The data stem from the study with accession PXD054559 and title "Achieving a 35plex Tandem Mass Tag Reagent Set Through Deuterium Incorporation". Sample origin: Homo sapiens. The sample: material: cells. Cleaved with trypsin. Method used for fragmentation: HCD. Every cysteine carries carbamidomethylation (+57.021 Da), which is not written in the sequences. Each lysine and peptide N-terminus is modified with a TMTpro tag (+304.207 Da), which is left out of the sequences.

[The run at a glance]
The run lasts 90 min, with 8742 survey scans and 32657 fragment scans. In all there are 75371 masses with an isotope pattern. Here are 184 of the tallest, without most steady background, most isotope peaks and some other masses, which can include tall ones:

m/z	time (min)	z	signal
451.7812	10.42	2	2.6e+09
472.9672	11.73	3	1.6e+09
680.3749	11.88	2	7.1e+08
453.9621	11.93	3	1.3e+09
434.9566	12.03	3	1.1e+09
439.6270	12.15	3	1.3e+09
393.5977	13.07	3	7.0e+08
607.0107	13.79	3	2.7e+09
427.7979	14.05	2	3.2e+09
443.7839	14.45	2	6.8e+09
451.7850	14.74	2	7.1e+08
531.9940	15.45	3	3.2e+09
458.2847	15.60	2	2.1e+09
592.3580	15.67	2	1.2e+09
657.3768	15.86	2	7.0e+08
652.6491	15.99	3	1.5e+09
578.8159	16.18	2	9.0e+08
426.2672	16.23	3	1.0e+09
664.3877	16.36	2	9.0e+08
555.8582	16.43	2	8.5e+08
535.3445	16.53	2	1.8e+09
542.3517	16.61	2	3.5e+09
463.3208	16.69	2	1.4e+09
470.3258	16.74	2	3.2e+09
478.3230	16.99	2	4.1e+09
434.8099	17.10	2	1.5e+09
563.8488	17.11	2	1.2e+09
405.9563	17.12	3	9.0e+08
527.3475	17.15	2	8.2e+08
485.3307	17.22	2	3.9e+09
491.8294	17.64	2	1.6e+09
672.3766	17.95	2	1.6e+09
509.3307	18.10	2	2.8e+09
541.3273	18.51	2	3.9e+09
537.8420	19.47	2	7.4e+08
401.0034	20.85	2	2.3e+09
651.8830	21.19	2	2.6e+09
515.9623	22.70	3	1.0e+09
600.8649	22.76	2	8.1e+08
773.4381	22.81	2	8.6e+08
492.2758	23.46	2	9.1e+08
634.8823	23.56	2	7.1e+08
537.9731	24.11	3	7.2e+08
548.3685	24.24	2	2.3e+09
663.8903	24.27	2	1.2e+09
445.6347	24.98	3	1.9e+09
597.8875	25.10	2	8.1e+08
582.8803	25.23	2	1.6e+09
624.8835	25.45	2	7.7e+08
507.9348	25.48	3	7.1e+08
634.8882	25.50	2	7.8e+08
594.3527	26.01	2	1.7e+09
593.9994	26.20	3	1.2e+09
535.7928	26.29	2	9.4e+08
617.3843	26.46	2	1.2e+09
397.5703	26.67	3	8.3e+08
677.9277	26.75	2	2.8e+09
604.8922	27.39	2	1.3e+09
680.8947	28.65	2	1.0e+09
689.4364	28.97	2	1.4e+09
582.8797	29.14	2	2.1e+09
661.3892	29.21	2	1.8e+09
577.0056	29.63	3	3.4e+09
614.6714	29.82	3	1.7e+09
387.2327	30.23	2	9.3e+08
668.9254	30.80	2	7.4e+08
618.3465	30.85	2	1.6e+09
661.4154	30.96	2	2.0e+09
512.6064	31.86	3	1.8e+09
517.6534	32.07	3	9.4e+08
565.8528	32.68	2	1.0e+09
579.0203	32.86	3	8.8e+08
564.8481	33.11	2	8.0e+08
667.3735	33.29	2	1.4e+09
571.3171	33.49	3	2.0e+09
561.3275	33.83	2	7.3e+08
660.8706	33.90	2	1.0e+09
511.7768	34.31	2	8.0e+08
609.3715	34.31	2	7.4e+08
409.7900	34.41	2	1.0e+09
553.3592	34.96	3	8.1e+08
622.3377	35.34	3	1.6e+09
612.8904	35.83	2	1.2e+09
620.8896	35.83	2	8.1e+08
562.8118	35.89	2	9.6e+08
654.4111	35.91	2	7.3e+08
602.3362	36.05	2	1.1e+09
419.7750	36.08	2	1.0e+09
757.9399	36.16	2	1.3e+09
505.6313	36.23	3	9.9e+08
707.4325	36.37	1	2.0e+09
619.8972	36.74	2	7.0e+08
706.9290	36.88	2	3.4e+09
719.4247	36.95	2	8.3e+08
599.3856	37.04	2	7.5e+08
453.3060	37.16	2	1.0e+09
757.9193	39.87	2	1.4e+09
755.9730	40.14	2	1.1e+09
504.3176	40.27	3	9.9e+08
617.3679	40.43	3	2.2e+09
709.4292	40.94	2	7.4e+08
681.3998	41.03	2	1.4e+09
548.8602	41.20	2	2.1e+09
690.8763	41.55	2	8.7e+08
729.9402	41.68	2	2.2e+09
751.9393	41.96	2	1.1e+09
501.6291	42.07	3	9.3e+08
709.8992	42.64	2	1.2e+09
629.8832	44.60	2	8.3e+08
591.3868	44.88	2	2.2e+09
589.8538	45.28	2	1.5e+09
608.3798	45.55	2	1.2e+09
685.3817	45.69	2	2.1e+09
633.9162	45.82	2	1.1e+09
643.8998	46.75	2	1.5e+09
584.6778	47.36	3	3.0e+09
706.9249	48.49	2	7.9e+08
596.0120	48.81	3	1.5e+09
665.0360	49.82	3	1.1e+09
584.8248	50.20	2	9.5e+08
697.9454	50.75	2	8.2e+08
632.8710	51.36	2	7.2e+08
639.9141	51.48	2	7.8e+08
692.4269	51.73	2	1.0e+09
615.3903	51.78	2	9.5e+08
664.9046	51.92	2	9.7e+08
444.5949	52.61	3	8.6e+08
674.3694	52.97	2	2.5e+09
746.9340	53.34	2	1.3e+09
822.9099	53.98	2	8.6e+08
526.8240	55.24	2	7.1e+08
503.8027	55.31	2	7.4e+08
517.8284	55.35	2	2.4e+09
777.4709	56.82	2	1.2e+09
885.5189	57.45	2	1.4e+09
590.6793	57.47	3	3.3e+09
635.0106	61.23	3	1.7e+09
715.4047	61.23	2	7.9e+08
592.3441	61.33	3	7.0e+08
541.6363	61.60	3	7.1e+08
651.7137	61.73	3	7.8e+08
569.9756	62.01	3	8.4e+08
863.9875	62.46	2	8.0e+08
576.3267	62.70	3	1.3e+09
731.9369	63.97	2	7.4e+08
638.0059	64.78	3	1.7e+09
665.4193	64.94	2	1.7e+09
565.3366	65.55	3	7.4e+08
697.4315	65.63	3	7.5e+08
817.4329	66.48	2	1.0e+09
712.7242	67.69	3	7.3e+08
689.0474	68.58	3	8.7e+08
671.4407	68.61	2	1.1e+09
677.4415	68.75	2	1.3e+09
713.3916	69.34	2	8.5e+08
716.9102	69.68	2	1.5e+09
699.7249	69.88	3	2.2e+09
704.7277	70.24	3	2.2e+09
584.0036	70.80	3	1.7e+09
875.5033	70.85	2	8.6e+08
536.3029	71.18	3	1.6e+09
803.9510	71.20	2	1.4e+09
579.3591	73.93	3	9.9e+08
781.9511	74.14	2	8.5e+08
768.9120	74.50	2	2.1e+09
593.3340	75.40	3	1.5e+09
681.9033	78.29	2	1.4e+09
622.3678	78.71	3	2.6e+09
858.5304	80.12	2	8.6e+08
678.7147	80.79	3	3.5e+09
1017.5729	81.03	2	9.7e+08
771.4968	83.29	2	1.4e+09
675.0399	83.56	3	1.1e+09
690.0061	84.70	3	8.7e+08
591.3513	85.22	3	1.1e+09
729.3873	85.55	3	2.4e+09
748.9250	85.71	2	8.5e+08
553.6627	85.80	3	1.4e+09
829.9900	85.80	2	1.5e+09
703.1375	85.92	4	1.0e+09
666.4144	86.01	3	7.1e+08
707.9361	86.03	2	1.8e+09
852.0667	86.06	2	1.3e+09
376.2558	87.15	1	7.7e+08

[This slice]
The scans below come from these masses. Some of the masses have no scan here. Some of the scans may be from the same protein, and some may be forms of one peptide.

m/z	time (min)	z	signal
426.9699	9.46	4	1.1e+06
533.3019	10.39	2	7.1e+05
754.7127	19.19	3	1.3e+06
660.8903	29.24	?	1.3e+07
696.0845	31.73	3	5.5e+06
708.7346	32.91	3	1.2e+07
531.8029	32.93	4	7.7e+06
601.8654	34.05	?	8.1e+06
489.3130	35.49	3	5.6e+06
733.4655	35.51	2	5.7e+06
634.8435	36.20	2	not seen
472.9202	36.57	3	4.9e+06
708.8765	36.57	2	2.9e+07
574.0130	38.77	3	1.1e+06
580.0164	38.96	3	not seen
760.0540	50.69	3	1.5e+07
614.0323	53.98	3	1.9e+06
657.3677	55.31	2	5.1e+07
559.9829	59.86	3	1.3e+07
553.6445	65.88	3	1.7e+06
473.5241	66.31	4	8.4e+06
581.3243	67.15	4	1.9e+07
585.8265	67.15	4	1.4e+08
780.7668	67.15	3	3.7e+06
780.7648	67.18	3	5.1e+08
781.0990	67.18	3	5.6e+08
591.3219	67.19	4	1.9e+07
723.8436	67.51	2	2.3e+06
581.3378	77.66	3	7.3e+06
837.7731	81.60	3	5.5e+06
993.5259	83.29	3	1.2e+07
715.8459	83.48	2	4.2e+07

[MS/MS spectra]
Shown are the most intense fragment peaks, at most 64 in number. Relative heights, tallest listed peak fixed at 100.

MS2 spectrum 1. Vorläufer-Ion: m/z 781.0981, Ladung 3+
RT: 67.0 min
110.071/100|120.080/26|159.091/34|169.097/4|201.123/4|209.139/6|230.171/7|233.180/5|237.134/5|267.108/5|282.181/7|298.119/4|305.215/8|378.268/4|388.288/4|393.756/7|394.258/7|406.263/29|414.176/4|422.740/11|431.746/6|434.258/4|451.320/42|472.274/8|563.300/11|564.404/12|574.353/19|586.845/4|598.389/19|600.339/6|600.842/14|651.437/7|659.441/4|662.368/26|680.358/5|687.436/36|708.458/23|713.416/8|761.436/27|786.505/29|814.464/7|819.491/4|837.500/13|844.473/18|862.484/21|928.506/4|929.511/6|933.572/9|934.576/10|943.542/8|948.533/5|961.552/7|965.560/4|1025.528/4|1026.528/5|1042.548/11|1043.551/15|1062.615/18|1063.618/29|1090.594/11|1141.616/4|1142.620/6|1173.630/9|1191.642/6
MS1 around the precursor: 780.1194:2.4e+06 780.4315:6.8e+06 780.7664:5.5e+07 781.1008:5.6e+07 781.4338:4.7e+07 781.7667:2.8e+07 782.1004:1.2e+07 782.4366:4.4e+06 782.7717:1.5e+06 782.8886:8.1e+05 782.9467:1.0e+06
Explained peaks: immonium H = 110.071 | immonium F = 120.080 | internal PA = 169.097 | internal HV-CO = 209.139 | internal HV = 237.134 | internal EH = 267.108 | internal PAL = 282.181 | intact tag = 305.215 | a(1) = 378.268 | b(1) = 406.263 | internal FEH = 414.176 | y(1) = 451.320 | b(3) = 574.353 | y(2) = 598.389 | b(8) 2+ = 600.339 | b(8) 2+ isotope = 600.842 | a(4) = 659.441 | b(4) = 687.436 | y(3) = 713.416 | b(5) = 786.505 | y(4) = 814.464 | y(5) = 928.506 | y(5) isotope = 929.511 | b(6) = 933.572 | b(6) isotope = 934.576 | y(6)-NH3 = 1025.528 | y(6)-NH3 isotope = 1026.528 | y(6) = 1042.548 | y(6) isotope = 1043.551 | b(7) = 1062.615 | b(7) isotope = 1063.618 | y(7) = 1141.616 | y(7) isotope = 1142.620
Matches: {"TPALVFEHVNNTDFK selected as M+1": "90%"}

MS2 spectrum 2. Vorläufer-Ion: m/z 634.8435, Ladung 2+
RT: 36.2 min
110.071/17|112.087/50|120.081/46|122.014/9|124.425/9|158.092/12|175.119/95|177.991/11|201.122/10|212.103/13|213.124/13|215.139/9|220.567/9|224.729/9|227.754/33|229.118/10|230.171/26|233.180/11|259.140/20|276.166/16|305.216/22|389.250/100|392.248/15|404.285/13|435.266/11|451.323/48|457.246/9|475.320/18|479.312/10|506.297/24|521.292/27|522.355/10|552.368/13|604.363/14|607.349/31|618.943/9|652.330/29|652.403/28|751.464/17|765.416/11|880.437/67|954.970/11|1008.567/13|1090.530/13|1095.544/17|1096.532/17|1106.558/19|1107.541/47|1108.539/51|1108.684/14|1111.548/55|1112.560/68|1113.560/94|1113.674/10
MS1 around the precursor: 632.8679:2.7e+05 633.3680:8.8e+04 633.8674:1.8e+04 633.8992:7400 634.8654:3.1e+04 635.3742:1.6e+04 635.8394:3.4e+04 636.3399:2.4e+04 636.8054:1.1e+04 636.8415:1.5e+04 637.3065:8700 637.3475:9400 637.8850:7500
Explained peaks: immonium R-NH3 = 112.087 | y(1)-NH3 = 158.092 | y(1) = 175.119 | y(2)-NH3 = 259.140 | y(2) = 276.166 | intact tag = 305.216 | y(3) = 389.250 | b(1) = 392.248 | b(2) = 521.292 | b(3) = 652.330 | b(4) = 765.416 | b(5) = 880.437
Matches: {"SEMIDITR": "99%"}

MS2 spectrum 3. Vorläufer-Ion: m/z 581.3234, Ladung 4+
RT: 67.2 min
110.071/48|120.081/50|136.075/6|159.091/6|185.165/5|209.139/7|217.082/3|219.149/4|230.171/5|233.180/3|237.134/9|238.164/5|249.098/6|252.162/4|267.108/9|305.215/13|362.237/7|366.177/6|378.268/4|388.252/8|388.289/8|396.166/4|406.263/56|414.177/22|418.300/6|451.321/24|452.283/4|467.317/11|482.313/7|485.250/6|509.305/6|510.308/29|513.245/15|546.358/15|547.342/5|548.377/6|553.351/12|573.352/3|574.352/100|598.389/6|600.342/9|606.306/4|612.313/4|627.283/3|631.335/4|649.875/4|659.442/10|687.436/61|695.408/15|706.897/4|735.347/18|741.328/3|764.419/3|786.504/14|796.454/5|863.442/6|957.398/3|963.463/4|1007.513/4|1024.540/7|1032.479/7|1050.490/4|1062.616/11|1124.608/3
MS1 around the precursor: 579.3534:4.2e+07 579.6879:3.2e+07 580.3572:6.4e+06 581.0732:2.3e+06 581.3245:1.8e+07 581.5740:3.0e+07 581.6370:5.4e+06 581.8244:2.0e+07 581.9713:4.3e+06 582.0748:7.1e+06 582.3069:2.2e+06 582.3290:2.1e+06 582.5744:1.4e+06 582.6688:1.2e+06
Explained peaks: immonium H = 110.071 | immonium F = 120.081 | internal HV-CO = 209.139 | internal HV = 237.134 | internal EH-H2O = 249.098 | internal EH = 267.108 | intact tag = 305.215 | internal EHV = 366.177 | a(1) = 378.268 | internal FEH-H2O = 396.166 | b(1) = 406.263 | internal FEH = 414.177 | y(1) = 451.321 | internal VFEH = 513.245 | a(3) = 546.358 | b(3) = 574.352 | y(2) = 598.389 | b(8) 2+ = 600.342 | b(9) 2+ = 649.875 | a(4) = 659.442 | b(4) = 687.436 | y(3) = 695.408 | b(10) 2+ = 706.897 | b(5) = 786.504 | y(4) = 796.454 | y(6)-NH3 = 1007.513 | y(6) = 1024.540 | b(7) = 1062.616
Matches: {"TPALVFEHVNNTD[Dehydrated]FK": "80%", "TPALVFEHVNNT[Dehydrated]DFK": "10%"}

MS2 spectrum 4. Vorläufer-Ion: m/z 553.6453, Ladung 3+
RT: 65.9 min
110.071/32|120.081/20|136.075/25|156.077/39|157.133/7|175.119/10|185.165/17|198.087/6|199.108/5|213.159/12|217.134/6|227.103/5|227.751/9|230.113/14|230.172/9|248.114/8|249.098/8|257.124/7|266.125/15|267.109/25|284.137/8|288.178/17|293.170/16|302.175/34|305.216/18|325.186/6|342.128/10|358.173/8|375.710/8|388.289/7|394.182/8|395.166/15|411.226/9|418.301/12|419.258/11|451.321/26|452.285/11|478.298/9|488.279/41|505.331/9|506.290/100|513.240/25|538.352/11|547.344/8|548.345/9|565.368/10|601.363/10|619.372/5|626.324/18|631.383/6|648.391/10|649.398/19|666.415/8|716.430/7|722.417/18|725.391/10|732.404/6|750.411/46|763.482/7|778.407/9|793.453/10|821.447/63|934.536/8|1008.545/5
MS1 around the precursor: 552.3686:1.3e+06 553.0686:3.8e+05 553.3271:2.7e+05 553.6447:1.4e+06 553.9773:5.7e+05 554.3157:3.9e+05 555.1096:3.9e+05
Explained peaks: immonium H = 110.071 | immonium F = 120.081 | y(1) = 156.077 | internal IV-CO = 185.165 | y(3)-NH3 2+ = 198.087 | internal IV = 213.159 | internal TQ = 230.113 | y(4) 2+ = 257.124 | y(2)-H2O = 266.125 | y(2)-NH3 = 267.109 | y(2) = 284.137 | intact tag = 305.216 | internal TQQ = 358.173 | y(3)-H2O = 394.182 | y(3)-NH3 = 395.166 | y(7)-NH3 2+ = 411.226 | b(2) = 419.258 | a(3) = 478.298 | b(3)-H2O = 488.279 | b(3) = 506.290 | y(4) = 513.240 | y(5) = 626.324 | a(5) = 722.417 | y(6) = 725.391 | b(5)-H2O = 732.404 | b(5) = 750.411 | a(6) = 793.453 | b(6) = 821.447 | b(7) = 934.536
Matches: {"GGSPFAIVITQQH": "99%"}

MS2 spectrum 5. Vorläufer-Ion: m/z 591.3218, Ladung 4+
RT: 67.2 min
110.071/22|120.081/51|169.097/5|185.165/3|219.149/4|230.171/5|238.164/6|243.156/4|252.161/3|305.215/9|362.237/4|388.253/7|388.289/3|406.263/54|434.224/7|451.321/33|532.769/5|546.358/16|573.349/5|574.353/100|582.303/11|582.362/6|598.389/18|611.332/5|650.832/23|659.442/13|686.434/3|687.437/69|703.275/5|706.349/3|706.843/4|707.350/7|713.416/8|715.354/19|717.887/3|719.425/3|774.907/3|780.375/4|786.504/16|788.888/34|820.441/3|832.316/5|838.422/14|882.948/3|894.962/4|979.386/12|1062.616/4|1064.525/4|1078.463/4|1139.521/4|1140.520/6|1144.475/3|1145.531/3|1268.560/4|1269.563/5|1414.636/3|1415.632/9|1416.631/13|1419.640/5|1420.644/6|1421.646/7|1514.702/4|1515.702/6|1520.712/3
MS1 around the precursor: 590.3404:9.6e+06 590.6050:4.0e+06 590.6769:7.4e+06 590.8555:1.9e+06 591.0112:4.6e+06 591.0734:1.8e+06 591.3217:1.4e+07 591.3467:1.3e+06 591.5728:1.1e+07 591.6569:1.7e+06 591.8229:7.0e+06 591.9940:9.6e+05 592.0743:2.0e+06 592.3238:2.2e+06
Explained peaks: no assignments
Matches: unidentified

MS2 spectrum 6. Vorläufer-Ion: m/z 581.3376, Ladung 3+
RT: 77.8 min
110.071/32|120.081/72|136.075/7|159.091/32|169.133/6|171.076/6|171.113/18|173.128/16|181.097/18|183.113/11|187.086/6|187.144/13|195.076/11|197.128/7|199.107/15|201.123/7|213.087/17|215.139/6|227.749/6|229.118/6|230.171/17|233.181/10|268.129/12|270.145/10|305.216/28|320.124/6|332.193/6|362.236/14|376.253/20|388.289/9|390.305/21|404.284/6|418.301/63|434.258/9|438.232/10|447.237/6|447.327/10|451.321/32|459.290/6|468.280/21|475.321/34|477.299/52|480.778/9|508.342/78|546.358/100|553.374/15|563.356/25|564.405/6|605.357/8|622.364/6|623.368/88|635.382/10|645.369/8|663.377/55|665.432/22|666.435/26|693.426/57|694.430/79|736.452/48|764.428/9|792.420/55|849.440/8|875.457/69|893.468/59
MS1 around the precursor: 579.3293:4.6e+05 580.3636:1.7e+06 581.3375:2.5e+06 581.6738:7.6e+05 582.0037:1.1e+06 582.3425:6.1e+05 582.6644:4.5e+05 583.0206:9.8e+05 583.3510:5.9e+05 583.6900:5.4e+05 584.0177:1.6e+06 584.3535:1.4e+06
Explained peaks: immonium W = 159.091 | intact tag = 305.216 | b(1) = 376.253 | y(1) = 451.321 | b(2)-H2O = 459.290 | b(2) = 477.299 | y(2) = 508.342 | y(3)-H2O = 605.357 | y(3) = 623.368 | a(3) = 635.382 | b(3)-H2O = 645.369 | b(3) = 663.377 | y(4) = 736.452 | a(4) = 764.428 | b(4) = 792.420 | b(5)-H2O = 875.457 | b(5) = 893.468
Matches: {"ATWETILDGK": "99%"}

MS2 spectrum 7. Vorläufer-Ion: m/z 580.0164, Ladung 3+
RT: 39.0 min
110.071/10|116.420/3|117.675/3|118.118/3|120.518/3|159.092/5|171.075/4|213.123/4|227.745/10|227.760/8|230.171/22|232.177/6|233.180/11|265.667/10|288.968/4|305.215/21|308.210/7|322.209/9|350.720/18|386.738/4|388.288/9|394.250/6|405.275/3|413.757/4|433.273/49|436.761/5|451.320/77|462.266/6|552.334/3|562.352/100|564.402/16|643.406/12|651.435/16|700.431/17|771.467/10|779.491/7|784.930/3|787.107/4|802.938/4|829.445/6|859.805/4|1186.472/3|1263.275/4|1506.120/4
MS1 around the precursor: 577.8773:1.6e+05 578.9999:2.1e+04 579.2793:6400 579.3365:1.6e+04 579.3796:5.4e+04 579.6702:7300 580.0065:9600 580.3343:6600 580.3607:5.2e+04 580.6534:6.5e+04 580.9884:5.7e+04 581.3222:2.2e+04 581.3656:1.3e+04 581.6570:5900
Explained peaks: intact tag = 305.215 | a(1) = 405.275 | b(1) = 433.273 | y(1) = 451.320 | y(2) = 564.402 | b(3) = 643.406 | y(3) = 651.435 | b(4) = 700.431 | b(5) = 771.467 | y(5) = 779.491
Matches: {"QPLGATSGASLK": "99%"}

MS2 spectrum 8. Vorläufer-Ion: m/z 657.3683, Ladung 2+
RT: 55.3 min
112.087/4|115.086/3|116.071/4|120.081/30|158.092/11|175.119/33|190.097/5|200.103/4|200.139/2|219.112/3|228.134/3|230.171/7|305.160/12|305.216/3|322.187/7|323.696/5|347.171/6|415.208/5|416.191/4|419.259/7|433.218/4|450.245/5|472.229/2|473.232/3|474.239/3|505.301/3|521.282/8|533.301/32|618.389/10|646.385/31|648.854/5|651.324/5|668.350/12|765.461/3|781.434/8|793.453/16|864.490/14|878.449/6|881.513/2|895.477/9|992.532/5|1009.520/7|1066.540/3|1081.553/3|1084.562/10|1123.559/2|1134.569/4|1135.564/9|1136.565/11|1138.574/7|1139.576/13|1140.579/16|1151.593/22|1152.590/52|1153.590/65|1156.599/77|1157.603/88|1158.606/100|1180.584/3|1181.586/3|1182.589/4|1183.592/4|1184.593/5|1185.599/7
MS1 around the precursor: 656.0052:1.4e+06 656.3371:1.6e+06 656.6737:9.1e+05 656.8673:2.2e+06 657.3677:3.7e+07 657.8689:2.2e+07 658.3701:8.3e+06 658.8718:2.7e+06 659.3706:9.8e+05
Explained peaks: immonium R-NH3 = 112.087 | immonium F = 120.081 | y(1)-NH3 = 158.092 | y(1) = 175.119 | y(2)-NH3 = 305.160 | intact tag = 305.216 | y(2) = 322.187 | internal FAQ = 347.171 | b(1) = 419.259 | y(3)-NH3 = 433.218 | y(3) = 450.245 | a(2) = 505.301 | y(4) = 521.282 | b(2) = 533.301 | a(3) = 618.389 | b(3) = 646.385 | prec-NH3 2+ = 648.854 | y(5)-NH3 = 651.324 | y(5) = 668.350 | a(4) = 765.461 | y(6) = 781.434 | b(4) = 793.453 | b(5) = 864.490 | y(7)-NH3 = 878.449 | y(7) = 895.477
Matches: {"NNIFAQFR": "99%"}

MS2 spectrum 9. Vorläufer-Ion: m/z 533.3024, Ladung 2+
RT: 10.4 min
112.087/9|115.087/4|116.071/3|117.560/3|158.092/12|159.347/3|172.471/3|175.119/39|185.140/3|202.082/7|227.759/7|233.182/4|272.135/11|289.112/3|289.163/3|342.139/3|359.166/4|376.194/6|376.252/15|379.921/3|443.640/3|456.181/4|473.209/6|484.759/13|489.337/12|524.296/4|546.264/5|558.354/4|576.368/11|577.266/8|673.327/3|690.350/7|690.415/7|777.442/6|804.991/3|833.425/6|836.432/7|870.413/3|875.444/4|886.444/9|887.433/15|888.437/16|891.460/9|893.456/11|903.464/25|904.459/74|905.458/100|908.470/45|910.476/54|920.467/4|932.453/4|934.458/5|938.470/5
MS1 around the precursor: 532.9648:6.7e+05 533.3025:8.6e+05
Explained peaks: immonium R-NH3 = 112.087 | y(1)-NH3 = 158.092 | y(1) = 175.119 | y(2)-NH3 = 272.135 | internal SNS = 289.112 | y(2) = 289.163 | y(3)-NH3 = 359.166 | y(3) = 376.194 | b(1) = 376.252 | y(4)-NH3 = 473.209 | b(2) = 489.337 | prec-H2O 2+ = 524.296 | b(3)-H2O = 558.354 | b(3) = 576.368 | y(5) = 577.266 | y(6)-NH3 = 673.327 | y(6) = 690.350 | b(4) = 690.415 | b(5) = 777.442
Matches: {"ALSNSNR": "98%"}

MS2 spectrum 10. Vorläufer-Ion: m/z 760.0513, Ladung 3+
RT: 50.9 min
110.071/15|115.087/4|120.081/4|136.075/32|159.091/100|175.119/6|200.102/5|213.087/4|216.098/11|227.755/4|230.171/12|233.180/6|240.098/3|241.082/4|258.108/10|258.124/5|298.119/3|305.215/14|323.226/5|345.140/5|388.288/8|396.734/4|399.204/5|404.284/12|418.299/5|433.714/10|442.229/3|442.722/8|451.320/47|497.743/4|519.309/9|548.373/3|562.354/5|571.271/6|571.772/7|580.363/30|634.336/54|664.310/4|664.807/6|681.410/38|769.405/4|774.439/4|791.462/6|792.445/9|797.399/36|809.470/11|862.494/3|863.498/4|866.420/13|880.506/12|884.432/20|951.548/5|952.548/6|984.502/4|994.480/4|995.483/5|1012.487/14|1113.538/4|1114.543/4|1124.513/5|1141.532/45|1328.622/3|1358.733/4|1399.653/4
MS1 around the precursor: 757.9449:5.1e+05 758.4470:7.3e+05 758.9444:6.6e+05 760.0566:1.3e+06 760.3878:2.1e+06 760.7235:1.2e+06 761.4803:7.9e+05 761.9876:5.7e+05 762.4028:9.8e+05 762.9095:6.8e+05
Explained peaks: immonium Y = 136.075 | immonium W = 159.091 | internal AQ = 200.102 | internal SQ = 216.098 | internal QE-H2O = 240.098 | internal QE = 258.108 | internal WA = 258.124 | intact tag = 305.215 | internal SQE = 345.140 | b(1) = 404.284 | y(1) = 451.320 | b(2) = 519.309 | y(2)-H2O = 562.354 | y(2) = 580.363 | b(3) = 634.336 | y(3) = 681.410 | a(4) = 769.405 | y(4)-H2O = 791.462 | y(4)-NH3 = 792.445 | b(4) = 797.399 | y(4) = 809.470 | y(5)-H2O = 862.494 | b(5)-H2O = 866.420 | y(5) = 880.506 | b(5) = 884.432 | y(6) = 951.548 | y(6) isotope = 952.548 | a(6) = 984.502 | b(6)-H2O = 994.480 | b(6)-H2O isotope = 995.483 | b(6) = 1012.487 | a(7) = 1113.538 | a(7) isotope = 1114.543 | b(7)-NH3 = 1124.513 | b(7) = 1141.532
Matches: {"VDDYSQEWAAQTEK": "99%"}

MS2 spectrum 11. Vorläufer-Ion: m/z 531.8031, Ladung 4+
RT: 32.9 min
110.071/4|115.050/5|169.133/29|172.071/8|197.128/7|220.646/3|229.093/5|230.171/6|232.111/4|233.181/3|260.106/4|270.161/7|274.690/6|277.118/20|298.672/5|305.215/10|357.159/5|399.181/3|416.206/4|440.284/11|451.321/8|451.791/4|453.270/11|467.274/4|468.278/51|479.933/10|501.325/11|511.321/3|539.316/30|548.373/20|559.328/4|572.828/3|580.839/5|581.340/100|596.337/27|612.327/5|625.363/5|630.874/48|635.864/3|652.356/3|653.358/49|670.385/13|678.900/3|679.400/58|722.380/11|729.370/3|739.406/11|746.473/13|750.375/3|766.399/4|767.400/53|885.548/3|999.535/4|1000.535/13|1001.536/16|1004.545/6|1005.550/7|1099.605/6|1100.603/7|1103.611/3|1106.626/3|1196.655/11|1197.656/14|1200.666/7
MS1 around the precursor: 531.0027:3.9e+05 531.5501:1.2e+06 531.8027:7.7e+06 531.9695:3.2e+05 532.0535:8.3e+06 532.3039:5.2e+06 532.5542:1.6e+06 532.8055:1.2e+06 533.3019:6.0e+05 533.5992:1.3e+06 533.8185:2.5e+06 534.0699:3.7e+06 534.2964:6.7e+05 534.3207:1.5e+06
Explained peaks: internal GG = 115.050 | internal PV-CO = 169.133 | internal GN = 172.071 | internal PV = 197.128 | internal GGN = 229.093 | internal VC-CO = 232.111 | internal VC = 260.106 | y(2) 2+ = 274.690 | intact tag = 305.215 | internal PVC = 357.159 | internal CVR = 416.206 | a(1) = 440.284 | y(1) = 451.321 | y(5) 2+ = 451.791 | y(9) 3+ = 453.270 | b(1) = 468.278 | y(6) 2+ = 501.325 | a(2) = 511.321 | b(2) = 539.316 | y(2) = 548.373 | y(7)-NH3 2+ = 572.828 | y(7) 2+ = 581.340 | b(3) = 596.337 | internal PVCVR = 612.327 | a(4) = 625.363 | y(8) 2+ = 630.874 | b(4) = 653.358 | y(9) 2+ = 679.400 | a(5) = 739.406 | y(4) = 746.473 | b(5)-NH3 = 750.375 | b(5) = 767.400 | y(5)-NH3 = 885.548
Matches: {"YAGGNPVCVRPTPK": "99%"}

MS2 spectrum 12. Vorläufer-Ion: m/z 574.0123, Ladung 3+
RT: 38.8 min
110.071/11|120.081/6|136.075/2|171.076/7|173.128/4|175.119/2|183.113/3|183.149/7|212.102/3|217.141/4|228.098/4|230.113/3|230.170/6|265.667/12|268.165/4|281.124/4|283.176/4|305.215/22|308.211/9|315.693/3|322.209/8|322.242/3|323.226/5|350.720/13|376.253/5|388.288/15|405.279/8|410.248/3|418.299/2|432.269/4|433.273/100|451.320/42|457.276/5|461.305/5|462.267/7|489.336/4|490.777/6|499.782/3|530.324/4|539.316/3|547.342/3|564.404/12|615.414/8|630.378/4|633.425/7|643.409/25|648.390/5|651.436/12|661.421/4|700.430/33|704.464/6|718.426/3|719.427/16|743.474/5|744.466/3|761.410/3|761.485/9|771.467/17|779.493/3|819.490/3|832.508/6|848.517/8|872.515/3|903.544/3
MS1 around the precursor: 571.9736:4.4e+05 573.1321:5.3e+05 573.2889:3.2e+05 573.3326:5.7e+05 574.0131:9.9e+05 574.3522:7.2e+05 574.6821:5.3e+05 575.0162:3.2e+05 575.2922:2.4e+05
Compared with scan 7, this peptide measures about 18.01 Da lighter. The peaks in common include scan 7's b(1), b(3), b(4), b(5), y(1) and y(2). Shifted by that mass: scan 7's y(3) to 633.425, y(5) to 761.485.
Explained peaks: internal S[Dehydrated]L = 183.113 | internal GAT-H2O = 212.102 | internal GAT = 230.113 | internal PLG = 268.165 | intact tag = 305.215 | y(3)-H2O 2+ = 308.211 | a(1) = 405.279 | b(1) = 433.273 | y(1) = 451.320 | b(2) = 530.324 | y(9) 2+ = 539.316 | y(2) = 564.404 | a(3) = 615.414 | y(3) = 633.425 | b(3) = 643.409 | b(4) = 700.430 | y(4) = 704.464 | y(5)-H2O = 743.474 | y(5) = 761.485 | b(5) = 771.467 | y(6) = 848.517 | b(6) = 872.515
Matches: {"QPLGATSGAS[Dehydrated]LK": "65%", "QPLGATS[Dehydrated]GASLK": "20%", "another sequence or form": "15%"}

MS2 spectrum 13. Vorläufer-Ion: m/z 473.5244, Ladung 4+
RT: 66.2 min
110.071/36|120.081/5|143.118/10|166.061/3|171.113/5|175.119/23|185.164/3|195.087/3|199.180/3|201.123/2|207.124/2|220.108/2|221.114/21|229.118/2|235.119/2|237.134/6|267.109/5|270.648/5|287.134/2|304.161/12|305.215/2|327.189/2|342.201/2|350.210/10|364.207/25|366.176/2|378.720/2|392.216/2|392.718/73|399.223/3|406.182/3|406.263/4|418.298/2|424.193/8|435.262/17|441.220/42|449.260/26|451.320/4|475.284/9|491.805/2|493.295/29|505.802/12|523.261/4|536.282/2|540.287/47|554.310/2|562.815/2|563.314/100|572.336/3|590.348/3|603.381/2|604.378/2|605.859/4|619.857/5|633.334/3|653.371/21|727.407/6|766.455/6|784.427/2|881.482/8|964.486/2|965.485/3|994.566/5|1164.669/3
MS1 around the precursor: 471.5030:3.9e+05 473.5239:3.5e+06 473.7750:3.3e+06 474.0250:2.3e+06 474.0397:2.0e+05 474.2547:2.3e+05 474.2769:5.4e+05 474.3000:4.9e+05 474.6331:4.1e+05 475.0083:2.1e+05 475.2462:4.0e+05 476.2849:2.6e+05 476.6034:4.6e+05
Explained peaks: immonium H = 110.071 | internal GI-CO = 143.118 | internal GI = 171.113 | y(1) = 175.119 | internal HG = 195.087 | internal LD-CO = 201.123 | internal PH-CO = 207.124 | y(3) 2+ = 221.114 | internal LD = 229.118 | internal PH = 235.119 | internal VH = 237.134 | internal HE = 267.109 | y(4) 2+ = 270.648 | y(2)-NH3 = 287.134 | y(2) = 304.161 | intact tag = 305.215 | y(5) 2+ = 327.189 | internal ILD = 342.201 | b(4) 2+ = 364.207 | internal VHE = 366.176 | b(5) 2+ = 392.718 | internal GILD = 399.223 | b(1) = 406.263 | y(3)-NH3 = 424.193 | y(3) = 441.220 | b(6) 2+ = 449.260 | b(2)-H2O = 475.284 | b(2) = 493.295 | b(7) 2+ = 505.802 | y(4)-NH3 = 523.261 | y(4) = 540.287 | b(8)-H2O 2+ = 554.310 | b(8) 2+ = 563.314 | b(3)-H2O = 572.336 | b(3) = 590.348 | b(9) 2+ = 619.857 | internal PHGILD = 633.334 | y(5) = 653.371 | b(4) = 727.407 | y(6) = 766.455 | b(5) = 784.427 | y(7) = 881.482 | y(8) = 994.566 | y(10) = 1164.669
Matches: {"TSPHGILDILVHER": "99%"}

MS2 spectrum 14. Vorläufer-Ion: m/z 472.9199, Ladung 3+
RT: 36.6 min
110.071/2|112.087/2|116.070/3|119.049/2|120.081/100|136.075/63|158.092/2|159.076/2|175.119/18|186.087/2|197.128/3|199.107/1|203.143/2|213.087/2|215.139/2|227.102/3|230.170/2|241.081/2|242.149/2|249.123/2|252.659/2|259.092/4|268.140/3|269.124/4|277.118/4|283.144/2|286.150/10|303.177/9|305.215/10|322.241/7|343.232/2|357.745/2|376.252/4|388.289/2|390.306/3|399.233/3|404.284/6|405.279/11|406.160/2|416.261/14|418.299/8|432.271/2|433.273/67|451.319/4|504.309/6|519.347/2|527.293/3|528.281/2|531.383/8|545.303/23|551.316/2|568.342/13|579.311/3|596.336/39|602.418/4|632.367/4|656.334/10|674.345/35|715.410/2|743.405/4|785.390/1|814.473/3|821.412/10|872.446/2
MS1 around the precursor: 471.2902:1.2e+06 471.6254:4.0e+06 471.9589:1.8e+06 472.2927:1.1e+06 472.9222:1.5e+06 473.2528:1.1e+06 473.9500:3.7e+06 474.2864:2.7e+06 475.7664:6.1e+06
Explained peaks: immonium R-NH3 = 112.087 | immonium F = 120.081 | immonium Y = 136.075 | y(1)-NH3 = 158.092 | y(1) = 175.119 | internal EE-H2O = 241.081 | internal IQ = 242.149 | internal FE-CO = 249.123 | internal EE = 259.092 | internal FE = 277.118 | y(2)-NH3 = 286.150 | y(2) = 303.177 | intact tag = 305.215 | y(3)-NH3 = 399.233 | a(1) = 405.279 | internal FEE = 406.160 | y(3) = 416.261 | b(1) = 433.273 | y(4)-H2O = 527.293 | y(4)-NH3 = 528.281 | y(4) = 545.303 | a(2) = 568.342 | b(2)-NH3 = 579.311 | b(2) = 596.336 | y(5)-H2O = 656.334 | y(5) = 674.345 | a(3) = 715.410 | b(3) = 743.405 | y(6) = 821.412 | b(4) = 872.446
Matches: {"QYFEEIQR": "99%"}

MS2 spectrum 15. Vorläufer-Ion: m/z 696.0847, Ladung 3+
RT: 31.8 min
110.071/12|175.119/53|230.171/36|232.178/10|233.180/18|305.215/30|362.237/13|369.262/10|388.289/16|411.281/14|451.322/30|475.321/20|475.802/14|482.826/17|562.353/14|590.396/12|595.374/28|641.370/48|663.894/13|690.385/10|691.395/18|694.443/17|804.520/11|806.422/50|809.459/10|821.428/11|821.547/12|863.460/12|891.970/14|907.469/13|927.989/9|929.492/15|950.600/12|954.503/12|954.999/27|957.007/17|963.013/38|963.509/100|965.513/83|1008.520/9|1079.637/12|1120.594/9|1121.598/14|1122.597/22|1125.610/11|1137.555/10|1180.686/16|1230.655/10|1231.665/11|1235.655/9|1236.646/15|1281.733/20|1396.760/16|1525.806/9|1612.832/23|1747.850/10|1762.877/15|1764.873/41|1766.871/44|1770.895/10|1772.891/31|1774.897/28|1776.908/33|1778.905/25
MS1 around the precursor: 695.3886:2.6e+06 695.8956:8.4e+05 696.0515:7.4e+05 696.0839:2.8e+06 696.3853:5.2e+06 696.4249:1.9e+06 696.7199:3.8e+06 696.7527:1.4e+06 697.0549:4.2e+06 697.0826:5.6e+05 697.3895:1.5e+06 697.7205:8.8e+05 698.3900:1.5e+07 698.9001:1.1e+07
Explained peaks: intact tag = 305.215 | b(1) 2+ = 369.262 | y(1) = 451.322 | b(3) 2+ = 482.826 | y(3) = 595.374 | y(4) = 694.443 | y(7)-NH3 = 1008.520 | y(8) = 1122.597 | y(9) = 1236.646
Matches: {"KINPSEDVGSK": "90%"}

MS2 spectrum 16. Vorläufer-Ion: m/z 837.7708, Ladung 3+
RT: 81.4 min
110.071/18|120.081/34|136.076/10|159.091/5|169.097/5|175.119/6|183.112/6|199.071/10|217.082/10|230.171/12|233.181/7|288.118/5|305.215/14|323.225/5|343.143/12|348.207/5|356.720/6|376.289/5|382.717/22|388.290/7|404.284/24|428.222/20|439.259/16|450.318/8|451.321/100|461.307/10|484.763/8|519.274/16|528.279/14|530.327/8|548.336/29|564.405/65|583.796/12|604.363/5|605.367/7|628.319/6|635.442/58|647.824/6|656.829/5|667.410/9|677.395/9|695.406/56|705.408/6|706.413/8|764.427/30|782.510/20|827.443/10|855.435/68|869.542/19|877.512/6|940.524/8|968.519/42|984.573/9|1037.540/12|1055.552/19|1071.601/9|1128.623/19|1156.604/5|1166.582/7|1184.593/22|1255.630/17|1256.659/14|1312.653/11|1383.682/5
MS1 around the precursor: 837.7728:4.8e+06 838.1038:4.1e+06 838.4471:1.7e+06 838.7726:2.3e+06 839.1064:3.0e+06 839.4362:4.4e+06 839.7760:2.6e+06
Explained peaks: immonium F = 120.081 | internal SE-H2O = 199.071 | internal SE = 217.082 | internal SEA = 288.118 | intact tag = 305.215 | a(1) = 376.289 | b(1) = 404.284 | y(1) = 451.321 | b(2) = 461.307 | b(3)-H2O = 530.327 | b(3) = 548.336 | y(2) = 564.405 | y(3) = 635.442 | a(4) = 667.410 | b(4)-H2O = 677.395 | b(4) = 695.406 | y(4) = 782.510 | a(5) = 827.443 | b(5) = 855.435 | y(5) = 869.542 | a(6) = 940.524 | b(6) = 968.519 | y(6) = 984.573 | b(7)-H2O = 1037.540 | b(7) = 1055.552 | y(7) = 1071.601 | y(8) = 1128.623 | a(8) = 1156.604 | b(8)-H2O = 1166.582 | b(8) = 1184.593 | b(9) = 1255.630 | b(10) = 1312.653 | b(11) = 1383.682
Matches: {"VGSFCLSEAGAGSDSFALK": "99%"}

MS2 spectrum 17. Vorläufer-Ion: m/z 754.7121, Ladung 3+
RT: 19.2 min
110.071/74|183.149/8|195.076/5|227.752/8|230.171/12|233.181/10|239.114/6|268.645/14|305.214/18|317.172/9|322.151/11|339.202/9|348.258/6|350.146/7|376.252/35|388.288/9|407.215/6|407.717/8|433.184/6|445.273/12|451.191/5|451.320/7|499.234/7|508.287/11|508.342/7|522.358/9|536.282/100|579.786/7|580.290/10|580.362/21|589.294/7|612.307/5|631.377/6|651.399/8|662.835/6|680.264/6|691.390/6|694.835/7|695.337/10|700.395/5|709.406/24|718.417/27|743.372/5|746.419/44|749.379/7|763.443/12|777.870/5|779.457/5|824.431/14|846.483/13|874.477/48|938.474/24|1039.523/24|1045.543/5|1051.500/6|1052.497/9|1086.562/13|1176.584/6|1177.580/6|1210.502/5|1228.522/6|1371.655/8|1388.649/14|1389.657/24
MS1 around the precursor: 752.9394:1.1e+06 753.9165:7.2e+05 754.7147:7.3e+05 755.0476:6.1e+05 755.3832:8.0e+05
Explained peaks: immonium H = 110.071 | internal HT = 239.114 | intact tag = 305.214 | internal PLQ = 339.202 | a(1) = 348.258 | internal PDH = 350.146 | b(1) = 376.252 | internal PDHT = 451.191 | internal CPLQ = 499.234 | a(2) = 508.287 | b(2) = 536.282 | y(7)-H2O 2+ = 579.786 | y(2) = 580.362 | b(8) 2+ = 612.307 | b(9) 2+ = 662.835 | internal PDHTND = 680.264 | y(3)-H2O = 691.390 | y(9) 2+ = 694.835 | y(9) 2+ isotope = 695.337 | y(3) = 709.406 | b(4) = 746.419 | y(4) = 824.431 | a(5) = 846.483 | b(5) = 874.477 | y(5) = 938.474 | y(6) = 1039.523 | b(7) = 1086.562 | y(7) = 1176.584 | y(7) isotope = 1177.580 | y(9) = 1388.649 | y(9) isotope = 1389.657
Matches: {"ACPLQPDHTNDEKE": "99%"}

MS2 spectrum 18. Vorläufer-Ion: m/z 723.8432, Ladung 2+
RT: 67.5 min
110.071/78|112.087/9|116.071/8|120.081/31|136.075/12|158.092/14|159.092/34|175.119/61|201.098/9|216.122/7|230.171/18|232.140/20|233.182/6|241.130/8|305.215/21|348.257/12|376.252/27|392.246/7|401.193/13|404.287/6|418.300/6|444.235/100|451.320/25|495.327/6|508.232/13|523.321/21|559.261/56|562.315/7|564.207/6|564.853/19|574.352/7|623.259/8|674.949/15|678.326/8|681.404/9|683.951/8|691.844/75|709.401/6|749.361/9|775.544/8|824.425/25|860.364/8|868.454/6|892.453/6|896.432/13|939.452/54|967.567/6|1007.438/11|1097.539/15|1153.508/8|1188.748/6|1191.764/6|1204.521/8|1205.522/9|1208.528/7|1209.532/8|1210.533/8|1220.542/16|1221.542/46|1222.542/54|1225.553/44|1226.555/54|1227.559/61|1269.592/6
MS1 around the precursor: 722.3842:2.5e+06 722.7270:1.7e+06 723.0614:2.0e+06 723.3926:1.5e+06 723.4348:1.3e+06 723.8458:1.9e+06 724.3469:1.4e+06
Explained peaks: immonium R-NH3 = 112.087 | immonium F = 120.081 | y(1)-NH3 = 158.092 | immonium W = 159.092 | y(1) = 175.119 | intact tag = 305.215 | a(1) = 348.257 | b(1) = 376.252 | y(3)-CH4SO = 444.235 | a(2) = 495.327 | y(3) = 508.232 | b(2) = 523.321 | y(4)-CH4SO = 559.261 | internal FWDD = 564.207 | y(4) = 623.259 | a(3) = 681.404 | prec-CH4SO 2+ = 691.844 | b(3) = 709.401 | b(4) = 824.425 | y(6)-CH4SO = 860.364 | b(5) = 939.452 | y(7)-CH4SO = 1007.438
Matches: {"AFWDDWM[Oxidation]R": "99%"}

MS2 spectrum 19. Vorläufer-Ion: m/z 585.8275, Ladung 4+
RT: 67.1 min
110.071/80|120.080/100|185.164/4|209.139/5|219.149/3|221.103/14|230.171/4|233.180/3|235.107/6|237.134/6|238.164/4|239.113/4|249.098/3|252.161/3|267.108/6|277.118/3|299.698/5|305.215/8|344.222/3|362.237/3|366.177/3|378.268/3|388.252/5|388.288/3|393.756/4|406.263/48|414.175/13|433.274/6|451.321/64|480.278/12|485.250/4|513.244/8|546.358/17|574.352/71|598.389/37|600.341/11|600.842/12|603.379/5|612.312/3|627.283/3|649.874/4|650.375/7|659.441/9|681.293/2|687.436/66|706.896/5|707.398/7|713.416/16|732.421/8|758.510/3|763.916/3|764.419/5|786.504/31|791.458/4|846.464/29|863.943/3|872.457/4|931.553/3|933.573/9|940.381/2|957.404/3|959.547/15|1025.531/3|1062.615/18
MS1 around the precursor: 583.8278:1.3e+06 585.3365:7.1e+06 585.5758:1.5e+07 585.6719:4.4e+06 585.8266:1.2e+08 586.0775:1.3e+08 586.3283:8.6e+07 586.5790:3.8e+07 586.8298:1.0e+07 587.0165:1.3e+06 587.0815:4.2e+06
Explained peaks: immonium H = 110.071 | immonium F = 120.080 | internal HV-CO = 209.139 | internal HV = 237.134 | internal EH-CO = 239.113 | internal EH-H2O = 249.098 | internal EH = 267.108 | internal FE = 277.118 | y(2) 2+ = 299.698 | intact tag = 305.215 | internal EHV = 366.177 | a(1) = 378.268 | b(1) = 406.263 | internal FEH = 414.175 | y(1) = 451.321 | internal VFEH = 513.244 | a(3) = 546.358 | b(3) = 574.352 | y(2) = 598.389 | b(8) 2+ = 600.341 | b(8) 2+ isotope = 600.842 | b(9) 2+ = 649.874 | a(4) = 659.441 | b(4) = 687.436 | b(10) 2+ = 706.896 | b(10) 2+ isotope = 707.398 | y(3) = 713.416 | a(5) = 758.510 | b(11) 2+ = 763.916 | b(11) 2+ isotope = 764.419 | b(5) = 786.504 | b(6) = 933.573 | y(6)-NH3 = 1025.531 | b(7) = 1062.615
Matches: {"TPALVFEHVNNTDFK": "99%"}

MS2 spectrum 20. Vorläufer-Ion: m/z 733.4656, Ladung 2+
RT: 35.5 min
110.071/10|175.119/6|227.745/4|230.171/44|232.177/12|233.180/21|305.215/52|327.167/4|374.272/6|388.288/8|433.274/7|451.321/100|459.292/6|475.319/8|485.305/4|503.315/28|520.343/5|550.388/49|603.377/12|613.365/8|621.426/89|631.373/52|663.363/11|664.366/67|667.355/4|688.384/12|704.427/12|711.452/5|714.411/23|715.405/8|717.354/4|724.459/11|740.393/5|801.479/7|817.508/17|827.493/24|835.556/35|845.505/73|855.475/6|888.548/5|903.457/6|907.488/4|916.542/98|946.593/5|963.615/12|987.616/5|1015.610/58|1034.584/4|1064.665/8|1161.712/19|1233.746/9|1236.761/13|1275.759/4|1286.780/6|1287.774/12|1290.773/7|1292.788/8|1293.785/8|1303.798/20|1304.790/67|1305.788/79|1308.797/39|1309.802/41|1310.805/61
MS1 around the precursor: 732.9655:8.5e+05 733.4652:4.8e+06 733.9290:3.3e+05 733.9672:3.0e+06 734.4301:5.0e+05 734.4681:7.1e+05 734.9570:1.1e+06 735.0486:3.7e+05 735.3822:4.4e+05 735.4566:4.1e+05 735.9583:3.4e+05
Explained peaks: intact tag = 305.215 | a(1) = 374.272 | y(1) = 451.321 | a(2) = 475.319 | b(2)-H2O = 485.305 | b(2) = 503.315 | y(2) = 550.388 | a(3) = 603.377 | b(3)-H2O = 613.365 | y(3) = 621.426 | b(3) = 631.373 | b(4)-H2O = 714.411 | prec-H2O 2+ = 724.459 | a(5) = 817.508 | b(5)-H2O = 827.493 | y(5) = 835.556 | b(5) = 845.505 | a(6) = 888.548 | b(6) = 916.542 | y(6)-NH3 = 946.593 | y(6) = 963.615 | a(7) = 987.616 | b(7) = 1015.610 | y(7) = 1064.665
Matches: {"PTQTIAVK": "99%"}

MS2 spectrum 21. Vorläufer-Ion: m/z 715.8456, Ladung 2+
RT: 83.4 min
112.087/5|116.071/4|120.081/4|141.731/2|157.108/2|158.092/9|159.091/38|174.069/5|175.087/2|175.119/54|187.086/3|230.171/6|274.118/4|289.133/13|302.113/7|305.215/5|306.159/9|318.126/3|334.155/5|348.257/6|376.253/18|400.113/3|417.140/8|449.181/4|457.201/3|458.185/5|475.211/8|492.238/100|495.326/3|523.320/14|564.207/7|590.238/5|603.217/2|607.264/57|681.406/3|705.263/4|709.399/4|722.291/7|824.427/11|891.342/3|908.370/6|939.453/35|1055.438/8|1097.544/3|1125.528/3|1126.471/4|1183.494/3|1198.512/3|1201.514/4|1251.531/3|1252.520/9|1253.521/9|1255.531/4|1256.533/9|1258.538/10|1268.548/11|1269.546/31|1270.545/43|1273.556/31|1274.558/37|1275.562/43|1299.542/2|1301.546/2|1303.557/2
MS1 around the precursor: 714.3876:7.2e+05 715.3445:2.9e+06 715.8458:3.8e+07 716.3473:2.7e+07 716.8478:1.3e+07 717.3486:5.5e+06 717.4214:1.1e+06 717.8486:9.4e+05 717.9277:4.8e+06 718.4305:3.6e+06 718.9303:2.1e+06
Against scan 18, this peptide measures about 16.00 Da lighter. Shared peaks include that scan's b(1), b(2), b(3), b(4), b(5) and y(1). Shifted by that mass: scan 18's y(3) to 492.238, y(4) to 607.264.
Explained peaks: immonium R-NH3 = 112.087 | immonium F = 120.081 | y(1)-H2O = 157.108 | y(1)-NH3 = 158.092 | immonium W = 159.091 | y(1) = 175.119 | internal WD-CO = 274.118 | y(2)-NH3 = 289.133 | internal WD = 302.113 | intact tag = 305.215 | y(2) = 306.159 | internal WM = 318.126 | internal FW = 334.155 | a(1) = 348.257 | b(1) = 376.253 | internal WDD = 417.140 | internal FWD = 449.181 | y(3)-NH3 = 475.211 | y(3) = 492.238 | a(2) = 495.326 | b(2) = 523.320 | internal FWDD = 564.207 | y(4)-NH3 = 590.238 | internal WDDW = 603.217 | y(4) = 607.264 | a(3) = 681.406 | y(5)-NH3 = 705.263 | b(3) = 709.399 | y(5) = 722.291 | b(4) = 824.427 | y(6)-NH3 = 891.342 | y(6) = 908.370 | b(5) = 939.453 | y(7) = 1055.438 | b(6) = 1125.528
Matches: {"AFWDDWMR": "99%"}

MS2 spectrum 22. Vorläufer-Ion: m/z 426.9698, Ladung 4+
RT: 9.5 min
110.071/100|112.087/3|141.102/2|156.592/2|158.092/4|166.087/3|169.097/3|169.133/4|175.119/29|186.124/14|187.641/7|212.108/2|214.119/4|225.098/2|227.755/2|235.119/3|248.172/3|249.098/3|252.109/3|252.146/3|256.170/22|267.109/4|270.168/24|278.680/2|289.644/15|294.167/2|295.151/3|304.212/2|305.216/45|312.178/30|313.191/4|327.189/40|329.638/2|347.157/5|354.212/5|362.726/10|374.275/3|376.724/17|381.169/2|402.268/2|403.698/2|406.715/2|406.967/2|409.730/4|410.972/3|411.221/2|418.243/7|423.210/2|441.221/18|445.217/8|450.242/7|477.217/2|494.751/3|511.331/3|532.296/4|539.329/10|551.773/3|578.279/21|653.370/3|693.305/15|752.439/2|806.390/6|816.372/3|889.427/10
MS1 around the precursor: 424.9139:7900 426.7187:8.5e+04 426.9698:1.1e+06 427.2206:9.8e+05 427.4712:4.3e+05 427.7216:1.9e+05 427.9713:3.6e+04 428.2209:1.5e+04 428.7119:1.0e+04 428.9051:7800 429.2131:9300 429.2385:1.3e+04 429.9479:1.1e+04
Explained peaks: immonium H = 110.071 | immonium R-NH3 = 112.087 | y(2) 2+ = 156.592 | y(1)-NH3 = 158.092 | y(1) = 175.119 | internal NV-CO = 186.124 | y(3)-H2O 2+ = 212.108 | internal NV = 214.119 | internal HE-H2O = 249.098 | internal HN = 252.109 | internal HE = 267.109 | b(2) 2+ = 270.168 | y(4) 2+ = 289.644 | y(2)-H2O = 294.167 | y(2)-NH3 = 295.151 | intact tag = 305.216 | y(2) = 312.178 | b(3) 2+ = 327.189 | y(5) 2+ = 347.157 | a(1) = 374.275 | b(4) 2+ = 376.724 | b(1) = 402.268 | y(6) 2+ = 403.698 | prec-CH4SO 4+ = 410.972 | prec-CH4SO 4+ isotope = 411.221 | y(3)-H2O = 423.210 | y(3) = 441.221 | y(7)-CH4SO 2+ = 445.217 | b(5) 2+ = 450.242 | y(7) 2+ = 477.217 | a(2) = 511.331 | b(2) = 539.329 | y(4) = 578.279 | b(3) = 653.370 | y(5) = 693.305 | b(4) = 752.439 | y(6) = 806.390 | y(7)-CH4SO = 889.427
Matches: {"PHNVM[Oxidation]IDHEHR": "99%"}

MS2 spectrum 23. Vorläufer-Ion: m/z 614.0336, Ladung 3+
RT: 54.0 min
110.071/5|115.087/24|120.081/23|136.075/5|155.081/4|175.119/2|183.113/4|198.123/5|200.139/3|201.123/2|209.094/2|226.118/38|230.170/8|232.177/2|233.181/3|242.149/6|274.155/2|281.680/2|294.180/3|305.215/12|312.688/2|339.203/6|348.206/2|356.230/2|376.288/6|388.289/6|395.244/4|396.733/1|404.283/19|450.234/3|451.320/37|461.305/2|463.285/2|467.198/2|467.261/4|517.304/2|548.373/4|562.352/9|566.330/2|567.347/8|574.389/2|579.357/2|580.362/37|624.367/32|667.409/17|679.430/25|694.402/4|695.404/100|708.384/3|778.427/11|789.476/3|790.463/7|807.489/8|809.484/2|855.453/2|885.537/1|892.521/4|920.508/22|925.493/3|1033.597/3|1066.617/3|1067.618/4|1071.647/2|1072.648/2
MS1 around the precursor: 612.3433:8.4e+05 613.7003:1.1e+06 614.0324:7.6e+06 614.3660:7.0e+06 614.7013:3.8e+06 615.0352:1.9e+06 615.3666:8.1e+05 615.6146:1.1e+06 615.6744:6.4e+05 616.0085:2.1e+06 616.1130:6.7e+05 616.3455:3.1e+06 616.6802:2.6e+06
Explained peaks: immonium Y = 136.075 | internal PQ-CO = 198.123 | internal PQ = 226.118 | internal QL = 242.149 | y(2)-H2O 2+ = 281.680 | intact tag = 305.215 | internal PQL = 339.203 | a(1) = 376.288 | y(4)-H2O 2+ = 395.244 | b(1) = 404.283 | y(1) = 451.320 | internal PQLQ = 467.261 | y(2)-H2O = 562.352 | internal PQLQV = 566.330 | b(2) = 567.347 | y(2) = 580.362 | b(3) = 624.367 | a(4) = 667.409 | y(3) = 679.430 | b(4) = 695.404 | y(4)-H2O = 789.476 | y(4)-NH3 = 790.463 | y(4) = 807.489 | a(6) = 892.521 | b(6) = 920.508 | b(7) = 1033.597
Matches: {"VYGAPQLQVEK": "99%"}

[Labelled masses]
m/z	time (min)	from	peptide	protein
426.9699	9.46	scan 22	PHNVM[Oxidation]IDHEHR	CSNK2A1 (or a close relative)
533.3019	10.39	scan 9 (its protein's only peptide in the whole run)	ALSNSNR	CDC42BPB (rests on one peptide)
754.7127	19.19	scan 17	ACPLQPDHTNDEKE	PCLAF
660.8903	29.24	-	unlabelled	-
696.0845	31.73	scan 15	KINPSEDVGSK	AHCTF1
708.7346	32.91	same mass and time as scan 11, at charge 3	YAGGNPVCVRPTPK	PCLAF
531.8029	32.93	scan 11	YAGGNPVCVRPTPK	PCLAF
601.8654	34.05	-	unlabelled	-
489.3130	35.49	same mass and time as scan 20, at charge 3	PTQTIAVK	SUZ12
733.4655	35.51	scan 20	PTQTIAVK	SUZ12
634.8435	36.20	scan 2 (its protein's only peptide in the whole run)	SEMIDITR	CSGALNACT2 (rests on one peptide)
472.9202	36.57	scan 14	QYFEEIQR	NCOA5
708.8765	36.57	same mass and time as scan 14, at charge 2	QYFEEIQR	NCOA5
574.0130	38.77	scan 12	QPLGATSGAS[Dehydrated]LK (site uncertain)	NCOA5
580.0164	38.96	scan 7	QPLGATSGASLK	NCOA5
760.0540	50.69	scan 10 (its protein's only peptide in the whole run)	VDDYSQEWAAQTEK	POLR1A (rests on one peptide)
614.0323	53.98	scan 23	VYGAPQLQVEK	MGAT1
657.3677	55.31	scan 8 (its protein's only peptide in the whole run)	NNIFAQFR	EXOC6 (rests on one peptide)
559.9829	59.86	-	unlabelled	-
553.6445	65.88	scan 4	GGSPFAIVITQQH	NCOA5
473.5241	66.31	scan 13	TSPHGILDILVHER	AHCTF1
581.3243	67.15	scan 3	TPALVFEHVNNTD[Dehydrated]FK (site uncertain)	CSNK2A1 (or a close relative)
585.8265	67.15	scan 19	TPALVFEHVNNTDFK	CSNK2A1 (or a close relative)
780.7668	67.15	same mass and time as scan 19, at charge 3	TPALVFEHVNNTDFK	CSNK2A1 (or a close relative)
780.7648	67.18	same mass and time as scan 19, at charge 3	TPALVFEHVNNTDFK	CSNK2A1 (or a close relative)
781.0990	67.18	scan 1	TPALVFEHVNNTDFK selected as M+1	CSNK2A1 (or a close relative)
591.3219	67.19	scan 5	unlabelled	-
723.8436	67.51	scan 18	AFWDDWM[Oxidation]R	MGAT1
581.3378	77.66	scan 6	ATWETILDGK	SUZ12
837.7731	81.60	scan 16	VGSFCLSEAGAGSDSFALK	ACADSB
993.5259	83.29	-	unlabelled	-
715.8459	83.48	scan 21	AFWDDWMR	MGAT1

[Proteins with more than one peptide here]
- Scans 1, 3, 19 and 22: 2 peptides of Casein kinase II subunit alpha (CSNK2A1, P68400). These scans cover residues 108-122 and 159-169 of its 391 residues. Each could also come from a close relative.
- Scans 4, 7, 12 and 14: 3 peptides of Nuclear receptor coactivator 5 (NCOA5, Q9HCD5). These scans cover residues 183-190, 248-260 and 389-400 of its 579 residues.
- Scans 6 and 20: 2 peptides of Polycomb protein SUZ12 (SUZ12, Q15022). These scans cover residues 332-341 and 396-403 of its 739 residues.
- Scans 11 and 17: 2 peptides of PCNA-associated factor (PCLAF, Q15004). These scans cover residues 47-60 and 98-111 of its 111 residues.
- Scans 13 and 15: 2 peptides of Protein ELYS (AHCTF1, Q8WYP5). These scans cover residues 440-453 and 1979-1989 of its 2266 residues.
- Scans 18, 21 and 23: 2 peptides of Alpha-1,3-mannosyl-glycoprotein 2-beta-N-acetylglucosaminyltransferase (MGAT1, P26572). These scans cover residues 286-293 and 362-372 of its 445 residues.